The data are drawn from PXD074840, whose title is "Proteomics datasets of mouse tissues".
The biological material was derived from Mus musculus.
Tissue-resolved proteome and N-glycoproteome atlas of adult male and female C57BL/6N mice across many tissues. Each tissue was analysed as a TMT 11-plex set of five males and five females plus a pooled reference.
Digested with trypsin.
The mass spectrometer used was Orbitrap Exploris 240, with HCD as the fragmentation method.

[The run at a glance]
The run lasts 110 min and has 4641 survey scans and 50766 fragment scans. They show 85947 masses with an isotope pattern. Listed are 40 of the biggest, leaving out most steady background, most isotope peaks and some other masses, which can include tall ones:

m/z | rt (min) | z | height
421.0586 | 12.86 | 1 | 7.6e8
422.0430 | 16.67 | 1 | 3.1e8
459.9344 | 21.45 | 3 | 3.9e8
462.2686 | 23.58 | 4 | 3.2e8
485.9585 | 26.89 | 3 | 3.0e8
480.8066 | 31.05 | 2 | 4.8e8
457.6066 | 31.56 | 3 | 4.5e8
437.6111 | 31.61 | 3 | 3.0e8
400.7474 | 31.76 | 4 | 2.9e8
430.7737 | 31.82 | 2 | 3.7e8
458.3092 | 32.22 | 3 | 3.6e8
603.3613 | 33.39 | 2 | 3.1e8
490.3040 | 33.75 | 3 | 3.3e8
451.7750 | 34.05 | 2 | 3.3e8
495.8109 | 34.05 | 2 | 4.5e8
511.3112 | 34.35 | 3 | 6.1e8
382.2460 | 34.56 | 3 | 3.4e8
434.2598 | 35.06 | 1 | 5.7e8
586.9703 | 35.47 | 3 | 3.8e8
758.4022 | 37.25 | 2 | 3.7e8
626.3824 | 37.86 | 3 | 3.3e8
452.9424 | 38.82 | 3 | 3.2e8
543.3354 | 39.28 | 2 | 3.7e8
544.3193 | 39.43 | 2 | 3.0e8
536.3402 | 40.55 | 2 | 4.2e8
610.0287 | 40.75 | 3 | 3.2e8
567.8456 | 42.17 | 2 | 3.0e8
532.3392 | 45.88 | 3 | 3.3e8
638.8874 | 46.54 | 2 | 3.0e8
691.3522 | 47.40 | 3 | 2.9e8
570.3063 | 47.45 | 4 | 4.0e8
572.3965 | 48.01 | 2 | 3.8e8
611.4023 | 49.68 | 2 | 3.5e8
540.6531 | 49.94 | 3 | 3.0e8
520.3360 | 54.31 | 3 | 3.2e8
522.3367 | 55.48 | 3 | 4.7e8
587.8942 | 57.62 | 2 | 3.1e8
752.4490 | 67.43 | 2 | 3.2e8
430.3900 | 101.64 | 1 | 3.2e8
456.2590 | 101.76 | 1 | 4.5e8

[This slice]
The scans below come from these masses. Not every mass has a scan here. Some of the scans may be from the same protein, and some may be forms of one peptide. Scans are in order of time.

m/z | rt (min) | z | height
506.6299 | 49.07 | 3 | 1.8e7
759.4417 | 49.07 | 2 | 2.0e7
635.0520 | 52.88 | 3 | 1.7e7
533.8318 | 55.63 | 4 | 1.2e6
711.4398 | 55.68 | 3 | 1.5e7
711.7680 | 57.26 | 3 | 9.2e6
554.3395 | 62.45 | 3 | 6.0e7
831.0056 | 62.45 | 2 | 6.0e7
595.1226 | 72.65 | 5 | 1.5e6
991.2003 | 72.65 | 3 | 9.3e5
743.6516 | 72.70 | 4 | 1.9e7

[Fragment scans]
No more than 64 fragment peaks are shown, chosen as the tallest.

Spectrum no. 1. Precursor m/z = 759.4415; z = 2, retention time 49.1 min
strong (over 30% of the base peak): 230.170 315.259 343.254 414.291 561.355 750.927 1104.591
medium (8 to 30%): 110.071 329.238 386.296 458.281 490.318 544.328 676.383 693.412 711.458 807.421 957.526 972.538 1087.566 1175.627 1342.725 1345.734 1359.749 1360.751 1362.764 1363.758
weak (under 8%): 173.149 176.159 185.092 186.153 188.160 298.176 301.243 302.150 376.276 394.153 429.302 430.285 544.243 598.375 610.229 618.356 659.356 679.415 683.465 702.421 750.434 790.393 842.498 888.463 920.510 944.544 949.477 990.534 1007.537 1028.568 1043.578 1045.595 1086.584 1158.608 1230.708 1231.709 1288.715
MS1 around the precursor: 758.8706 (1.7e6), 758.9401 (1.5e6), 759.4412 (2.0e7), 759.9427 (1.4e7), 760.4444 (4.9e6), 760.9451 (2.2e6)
Fragment matches: {"490.318": "y2 +K[TMT6plex]N", "561.355": "y3 +A", "676.383": "y4 +D", "807.421": "y5 +M", "920.510": "y6 +L", "1007.537": "y7 +S", "1104.591": "y8 +P", "1175.627": "y9 +A", "343.254": "b1 +[TMT6plex]-L", "414.291": "b2 +A", "598.375": "b4 +PS", "711.458": "b5 +L", "842.498": "b6 +M", "957.526": "b7 +D", "1028.568": "b8 +A", "693.412": "b9²⁺ +K[TMT6plex]", "544.328": "y3-NH3", "659.356": "y4-NH3", "790.393": "y5-NH3", "1086.584": "y8-H2O", "1087.566": "y8-NH3", "1158.608": "y9-NH3", "315.259": "a1", "386.296": "a2", "683.465": "a5", "750.434": "parent-H2O²⁺", "750.927": "parent-NH3²⁺", "185.092": "int PS", "298.176": "int PSL", "429.302": "int AK[TMT6plex]", "544.243": "int PSLMD", "230.170": "whole tag"}
Proposed sequence: [TMT6plex]-LAPSLMDAK[TMT6plex]N
Certainty: very strong, 99%
Next best: none close
Source protein: Glycine N-acyltransferase-like protein Keg1 (Keg1, Q9DCY0)

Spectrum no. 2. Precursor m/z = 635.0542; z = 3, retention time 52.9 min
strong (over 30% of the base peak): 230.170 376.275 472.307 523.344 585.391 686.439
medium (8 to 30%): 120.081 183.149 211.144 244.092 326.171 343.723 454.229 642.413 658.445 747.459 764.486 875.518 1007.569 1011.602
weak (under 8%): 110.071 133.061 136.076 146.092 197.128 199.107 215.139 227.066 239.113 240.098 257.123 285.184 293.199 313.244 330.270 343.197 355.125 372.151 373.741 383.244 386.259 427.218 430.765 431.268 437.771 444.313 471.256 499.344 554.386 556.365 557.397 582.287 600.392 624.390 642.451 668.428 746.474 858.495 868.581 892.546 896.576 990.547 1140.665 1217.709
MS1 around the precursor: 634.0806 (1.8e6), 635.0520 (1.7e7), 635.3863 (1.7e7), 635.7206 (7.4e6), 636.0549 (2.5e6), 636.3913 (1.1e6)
Fragment matches: {"376.275": "y1 +K[TMT6plex]", "523.344": "y2 +F", "764.486": "y4 +QL", "892.546": "y5 +Q", "1007.569": "y6 +D", "1217.709": "y8 +PL", "472.307": "b2 +NK[TMT6plex]", "585.391": "b3 +L", "293.199": "b3²⁺", "686.439": "b4 +T", "343.723": "b4²⁺", "896.576": "b6 +PL", "1011.602": "b7 +D", "746.474": "y4-H2O", "747.459": "y4-NH3", "875.518": "y5-NH3", "990.547": "y6-NH3", "668.428": "b4-H2O", "383.244": "b5-H2O²⁺", "444.313": "a2", "557.397": "a3", "658.445": "a4", "868.581": "a6", "183.149": "int PL-CO", "197.128": "int LT-H2O", "199.107": "int TP", "211.144": "int PL", "215.139": "int LT", "244.092": "int DQ", "257.123": "int QQ", "326.171": "int PLD", "372.151": "int DQQ", "427.218": "int TPLD", "454.229": "int PLDQ", "582.287": "int PLDQQ", "120.081": "immonium F", "230.170": "whole tag"}
Proposed sequence: NK[TMT6plex]LTPLDQQLFK[TMT6plex]
Certainty: very strong, 99%
Next best: none close
Source protein: Glycine N-acyltransferase-like protein Keg1 (Keg1, Q9DCY0)

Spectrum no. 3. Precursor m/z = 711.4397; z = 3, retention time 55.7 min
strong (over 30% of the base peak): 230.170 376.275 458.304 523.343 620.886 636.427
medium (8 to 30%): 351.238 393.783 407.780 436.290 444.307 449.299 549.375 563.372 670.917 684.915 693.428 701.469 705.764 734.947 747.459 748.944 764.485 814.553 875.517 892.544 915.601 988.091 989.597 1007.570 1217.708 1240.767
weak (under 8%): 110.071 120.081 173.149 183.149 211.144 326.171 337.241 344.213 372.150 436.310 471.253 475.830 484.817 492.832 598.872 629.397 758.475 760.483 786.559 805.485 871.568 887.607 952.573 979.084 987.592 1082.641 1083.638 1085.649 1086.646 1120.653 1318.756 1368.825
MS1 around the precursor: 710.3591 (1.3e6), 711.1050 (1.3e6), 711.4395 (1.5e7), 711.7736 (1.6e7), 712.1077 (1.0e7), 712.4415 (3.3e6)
Compared with scan 2, this peptide measures about 229.16 Da heavier. The peaks in common include scan 2's y1, y2, y4, y5, y6 and y8. Moved by the same mass, divided by the ion's charge: scan 2's b2 to 701.469, b3 to 814.553, b3²⁺ to 407.780, b4 to 915.601, b4²⁺ to 458.304.
Fragment matches: {"376.275": "y1 +K[TMT6plex]", "523.343": "y2 +F", "636.427": "y3 +L", "764.485": "y4 +Q", "892.544": "y5 +Q", "1007.570": "y6 +D", "1120.653": "y7 +L", "1217.708": "y8 +P", "1318.756": "y9 +T", "344.213": "b1 +[TMT6plex]-N", "701.469": "b2 +K[TMT6plex]", "351.238": "b2²⁺", "814.553": "b3 +L", "407.780": "b3²⁺", "915.601": "b4 +T", "458.304": "b4²⁺", "563.372": "b6²⁺ +PL", "1240.767": "b7 +D", "620.886": "b7²⁺", "1368.825": "b8 +Q", "684.915": "b8²⁺", "748.944": "b9²⁺ +Q", "805.485": "b10²⁺ +L", "747.459": "y4-NH3", "875.517": "y5-NH3", "449.299": "b4-H2O²⁺", "786.559": "a3", "887.607": "a4", "705.764": "parent-NH3³⁺", "183.149": "int PL-CO", "211.144": "int PL", "326.171": "int PLD", "372.150": "int DQQ", "120.081": "immonium F", "230.170": "whole tag"}
Proposed sequence: [TMT6plex]-NK[TMT6plex]LTPLDQQLFK[TMT6plex]
Certainty: very strong, 99%
Next best: none close
Source protein: Glycine N-acyltransferase-like protein Keg1 (Keg1, Q9DCY0)

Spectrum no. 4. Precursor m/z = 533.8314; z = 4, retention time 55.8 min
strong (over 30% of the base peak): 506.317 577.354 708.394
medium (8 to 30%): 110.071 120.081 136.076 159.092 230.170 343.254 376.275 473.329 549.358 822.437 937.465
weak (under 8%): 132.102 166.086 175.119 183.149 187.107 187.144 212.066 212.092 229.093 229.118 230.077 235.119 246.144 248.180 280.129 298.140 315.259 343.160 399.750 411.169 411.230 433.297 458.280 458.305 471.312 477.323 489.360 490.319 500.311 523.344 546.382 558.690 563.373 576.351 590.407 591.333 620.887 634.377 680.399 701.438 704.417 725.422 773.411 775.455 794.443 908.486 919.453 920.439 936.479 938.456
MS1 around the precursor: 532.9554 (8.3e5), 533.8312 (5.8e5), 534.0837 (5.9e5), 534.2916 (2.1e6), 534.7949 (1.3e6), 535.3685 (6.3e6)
Same neutral mass as scan 3, at another charge and at about the same time. Shared peaks include that scan's b4²⁺, b6²⁺, b7²⁺, y1 and y2.
Fragment matches: {"376.275": "y1 +K[TMT6plex]", "523.344": "y2 +F", "458.305": "b4²⁺", "563.373": "b6²⁺ +PL", "620.887": "b7²⁺ +D", "506.317": "y2-NH3", "120.081": "immonium F", "230.170": "whole tag"}
Proposed sequence: [TMT6plex]-NK[TMT6plex]LTPLDQQLFK[TMT6plex]
Certainty: strong, 90%
Next best: none close
Source protein: Glycine N-acyltransferase-like protein Keg1 (Keg1, Q9DCY0)
Apparently also in the isolation window: [TMT6plex]-LYAMNNI [z=2] - y1 132.102, y2 246.144, b3 577.354, b4 708.394, b5 822.437, b6 936.479

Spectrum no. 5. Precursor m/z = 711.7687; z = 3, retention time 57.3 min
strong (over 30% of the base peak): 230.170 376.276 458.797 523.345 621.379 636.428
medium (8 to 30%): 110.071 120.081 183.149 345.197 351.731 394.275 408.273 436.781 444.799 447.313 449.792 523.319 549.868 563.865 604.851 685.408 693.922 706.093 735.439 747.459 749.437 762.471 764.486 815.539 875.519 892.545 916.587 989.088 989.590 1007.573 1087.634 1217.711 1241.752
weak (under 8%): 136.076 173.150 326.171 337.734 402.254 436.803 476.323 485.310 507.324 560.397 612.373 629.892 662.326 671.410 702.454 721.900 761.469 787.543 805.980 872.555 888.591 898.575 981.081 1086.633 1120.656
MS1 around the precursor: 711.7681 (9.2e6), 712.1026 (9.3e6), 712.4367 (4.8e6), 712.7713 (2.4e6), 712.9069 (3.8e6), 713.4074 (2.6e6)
Relative to scan 3, the neutral mass is about 0.99 Da heavier. The peaks in common include scan 3's y1, y2, y3, y4, y5, y6, y7 and y8. Shifted by that mass, divided by the ion's charge: that scan's b1 to 345.197, b2 to 702.454, b2²⁺ to 351.731, b3 to 815.539, b3²⁺ to 408.273.
Fragment matches: {"376.276": "y1 +K[TMT6plex]", "523.345": "y2 +F", "636.428": "y3 +L", "764.486": "y4 +Q", "892.545": "y5 +Q", "1007.573": "y6 +D", "1120.656": "y7 +L", "1217.711": "y8 +P", "345.197": "b1 +[TMT6plex]-N[Deamidated]", "702.454": "b2 +K[TMT6plex]", "351.731": "b2²⁺", "815.539": "b3 +L", "408.273": "b3²⁺", "916.587": "b4 +T", "458.797": "b4²⁺", "507.324": "b5²⁺ +P", "563.865": "b6²⁺ +L", "1241.752": "b7 +D", "621.379": "b7²⁺", "685.408": "b8²⁺ +Q", "749.437": "b9²⁺ +Q", "805.980": "b10²⁺ +L", "747.459": "y4-NH3", "875.519": "y5-NH3", "898.575": "b4-H2O", "449.792": "b4-H2O²⁺", "612.373": "b7-H2O²⁺", "787.543": "a3", "888.591": "a4", "706.093": "parent-NH3³⁺", "326.171": "int PLD", "120.081": "immonium F", "230.170": "whole tag"}
Proposed sequence: [TMT6plex]-N[Deamidated]K[TMT6plex]LTPLDQQLFK[TMT6plex]
Certainty: very strong, 99%
Next best: none close
Source protein: Glycine N-acyltransferase-like protein Keg1 (Keg1, Q9DCY0)

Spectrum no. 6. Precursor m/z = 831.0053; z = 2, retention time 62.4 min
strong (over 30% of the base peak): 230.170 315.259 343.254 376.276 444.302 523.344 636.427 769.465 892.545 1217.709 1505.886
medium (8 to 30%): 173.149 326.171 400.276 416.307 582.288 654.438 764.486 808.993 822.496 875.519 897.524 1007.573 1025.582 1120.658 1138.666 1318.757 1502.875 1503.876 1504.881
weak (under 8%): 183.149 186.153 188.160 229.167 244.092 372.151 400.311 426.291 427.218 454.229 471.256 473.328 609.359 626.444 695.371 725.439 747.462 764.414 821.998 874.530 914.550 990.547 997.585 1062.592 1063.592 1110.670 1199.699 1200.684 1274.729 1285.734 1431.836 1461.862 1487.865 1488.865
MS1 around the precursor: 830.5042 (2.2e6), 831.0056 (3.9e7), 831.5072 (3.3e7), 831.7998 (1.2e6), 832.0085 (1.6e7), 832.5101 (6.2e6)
Relative to scan 2, the neutral mass is about 242.14 Da lighter. Recurring here: scan 2's y1, y2, y4, y5, y6 and y8. Shifted by that mass: that scan's b3 to 343.254 (b1 here), b4 to 444.302 (b2 here), b6 to 654.438 (b4 here), b7 to 769.465 (b5 here).
Fragment matches: {"376.276": "y1 +K[TMT6plex]", "523.344": "y2 +F", "636.427": "y3 +L", "764.486": "y4 +Q", "892.545": "y5 +Q", "1007.573": "y6 +D", "1120.658": "y7 +L", "1217.709": "y8 +P", "609.359": "y8²⁺", "1318.757": "y9 +T", "343.254": "b1 +[TMT6plex]-L", "444.302": "b2 +T", "654.438": "b4 +PL", "769.465": "b5 +D", "897.524": "b6 +Q", "1025.582": "b7 +Q", "1138.666": "b8 +L", "1285.734": "b9 +F", "747.462": "y4-NH3", "875.519": "y5-NH3", "990.547": "y6-NH3", "1199.699": "y8-H2O", "1200.684": "y8-NH3", "426.291": "b2-H2O", "315.259": "a1", "416.307": "a2", "626.444": "a4", "997.585": "a7", "1110.670": "a8", "821.998": "parent-H2O²⁺", "822.496": "parent-NH3²⁺", "244.092": "int DQ", "326.171": "int PLD", "372.151": "int DQQ", "427.218": "int TPLD", "454.229": "int PLDQ", "582.288": "int PLDQQ", "695.371": "int PLDQQL", "230.170": "whole tag"}
Proposed sequence: [TMT6plex]-LTPLDQQLFK[TMT6plex]
Certainty: very strong, 99%
Next best: none close
Source protein: Glycine N-acyltransferase-like protein Keg1 (Keg1, Q9DCY0)

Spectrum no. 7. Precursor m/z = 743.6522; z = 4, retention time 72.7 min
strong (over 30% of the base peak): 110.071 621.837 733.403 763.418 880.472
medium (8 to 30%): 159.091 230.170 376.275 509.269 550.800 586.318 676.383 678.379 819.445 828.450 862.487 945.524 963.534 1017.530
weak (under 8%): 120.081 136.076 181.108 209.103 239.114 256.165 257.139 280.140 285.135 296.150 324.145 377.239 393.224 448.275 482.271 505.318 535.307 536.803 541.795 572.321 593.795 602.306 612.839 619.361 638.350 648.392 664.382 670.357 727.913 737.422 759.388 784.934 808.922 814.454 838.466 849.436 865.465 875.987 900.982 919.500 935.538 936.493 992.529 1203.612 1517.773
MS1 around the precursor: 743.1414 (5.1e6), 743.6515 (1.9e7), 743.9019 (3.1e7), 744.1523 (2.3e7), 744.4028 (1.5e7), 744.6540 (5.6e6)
Fragment matches: {"376.275": "y1 +K[TMT6plex]", "505.318": "y2 +E", "619.361": "y3 +N", "676.383": "y4 +G", "733.403": "y5 +G", "880.472": "y6 +F", "1017.530": "y7 +H", "509.269": "y7²⁺", "1203.612": "y8 +W", "602.306": "y8²⁺", "1517.773": "y11 +NSL", "759.388": "y11²⁺", "808.922": "y12²⁺ +V", "865.465": "y13²⁺ +L", "900.982": "y14²⁺ +A", "936.493": "y15²⁺ +A", "670.357": "y16³⁺ +H", "377.239": "b1 +[TMT6plex]-F", "448.275": "b2 +A", "535.307": "b3 +S", "648.392": "b4 +L", "763.418": "b5 +D", "862.487": "b6 +V", "963.534": "b7 +T", "550.800": "b8²⁺ +H", "586.318": "b9²⁺ +A", "621.837": "b10²⁺ +A", "678.379": "b11²⁺ +L", "727.913": "b12²⁺ +V", "784.934": "b13²⁺ +N", "828.450": "b14²⁺ +S", "593.795": "y8-NH3²⁺", "945.524": "b7-H2O", "541.795": "b8-H2O²⁺", "819.445": "b14-H2O²⁺", "875.987": "b15-H2O²⁺", "935.538": "a7", "181.108": "int HA-CO", "209.103": "int HA", "239.114": "int TH", "256.165": "int AAL", "257.139": "int HF-CO", "280.140": "int HAA", "285.135": "int HF", "296.150": "int WH-CO", "324.145": "int WH", "393.224": "int HAAL", "110.071": "immonium H", "120.081": "immonium F", "159.091": "immonium W", "230.170": "whole tag"}
Proposed sequence: [TMT6plex]-FASLDVTHAALVNSLWHFGGNEK[TMT6plex]
Certainty: very strong, 99%
Next best: none close
Source protein: Glycine N-acyltransferase-like protein Keg1 (Keg1, Q9DCY0)

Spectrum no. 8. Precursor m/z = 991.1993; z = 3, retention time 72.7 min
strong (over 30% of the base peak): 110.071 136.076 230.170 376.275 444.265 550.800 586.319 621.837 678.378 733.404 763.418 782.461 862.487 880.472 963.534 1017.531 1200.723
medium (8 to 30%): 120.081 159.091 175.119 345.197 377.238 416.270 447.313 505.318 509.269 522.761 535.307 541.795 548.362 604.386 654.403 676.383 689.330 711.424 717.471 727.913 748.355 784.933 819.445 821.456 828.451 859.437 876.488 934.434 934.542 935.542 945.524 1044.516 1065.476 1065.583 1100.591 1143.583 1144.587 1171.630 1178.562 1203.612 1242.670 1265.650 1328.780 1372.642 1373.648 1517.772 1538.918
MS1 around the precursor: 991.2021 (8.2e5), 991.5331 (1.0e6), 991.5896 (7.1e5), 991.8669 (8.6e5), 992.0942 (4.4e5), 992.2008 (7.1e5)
Same neutral mass as scan 7, in a different charge state and at about the same time. Shared peaks include scan 7's y2, y4, y5, y6, y7, y7²⁺, y8 and y11.
Fragment matches: {"376.275": "y1 +K[TMT6plex]", "505.318": "y2 +E", "676.383": "y4 +GN", "733.404": "y5 +G", "880.472": "y6 +F", "1017.531": "y7 +H", "509.269": "y7²⁺", "1203.612": "y8 +W", "1517.772": "y11 +NSL", "377.238": "b1 +[TMT6plex]-F", "535.307": "b3 +AS", "763.418": "b5 +LD", "862.487": "b6 +V", "963.534": "b7 +T", "1100.591": "b8 +H", "550.800": "b8²⁺", "1171.630": "b9 +A", "586.319": "b9²⁺", "1242.670": "b10 +A", "621.837": "b10²⁺", "678.378": "b11²⁺ +L", "727.913": "b12²⁺ +V", "784.933": "b13²⁺ +N", "828.451": "b14²⁺ +S", "945.524": "b7-H2O", "541.795": "b8-H2O²⁺", "819.445": "b14-H2O²⁺", "876.488": "b15-NH3²⁺", "935.542": "a7", "110.071": "immonium H", "120.081": "immonium F", "159.091": "immonium W", "230.170": "whole tag"}
Proposed sequence: [TMT6plex]-FASLDVTHAALVNSLWHFGGNEK[TMT6plex]
Certainty: very strong, 99%
Next best: none close
Source protein: Glycine N-acyltransferase-like protein Keg1 (Keg1, Q9DCY0)

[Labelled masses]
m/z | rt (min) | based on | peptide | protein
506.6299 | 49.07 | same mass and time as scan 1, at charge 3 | [TMT6plex]-LAPSLMDAK[TMT6plex]N | Keg1
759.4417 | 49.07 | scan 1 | [TMT6plex]-LAPSLMDAK[TMT6plex]N | Keg1
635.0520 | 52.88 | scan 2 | NK[TMT6plex]LTPLDQQLFK[TMT6plex] | Keg1
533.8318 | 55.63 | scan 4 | [TMT6plex]-NK[TMT6plex]LTPLDQQLFK[TMT6plex] | Keg1
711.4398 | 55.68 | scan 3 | [TMT6plex]-NK[TMT6plex]LTPLDQQLFK[TMT6plex] | Keg1
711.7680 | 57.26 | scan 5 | [TMT6plex]-N[Deamidated]K[TMT6plex]LTPLDQQLFK[TMT6plex] | Keg1
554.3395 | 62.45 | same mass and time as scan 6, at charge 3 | [TMT6plex]-LTPLDQQLFK[TMT6plex] | Keg1
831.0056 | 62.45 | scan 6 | [TMT6plex]-LTPLDQQLFK[TMT6plex] | Keg1
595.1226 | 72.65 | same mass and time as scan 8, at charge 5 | [TMT6plex]-FASLDVTHAALVNSLWHFGGNEK[TMT6plex] | Keg1
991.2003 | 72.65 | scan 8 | [TMT6plex]-FASLDVTHAALVNSLWHFGGNEK[TMT6plex] | Keg1
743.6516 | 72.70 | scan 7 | [TMT6plex]-FASLDVTHAALVNSLWHFGGNEK[TMT6plex] | Keg1

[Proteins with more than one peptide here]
- Scans 1, 2, 3, 4, 5, 6, 7 and 8: 4 peptides of Glycine N-acyltransferase-like protein Keg1 (Keg1, Q9DCY0). These scans cover residues 142-151 and 157-191 of its 295 residues.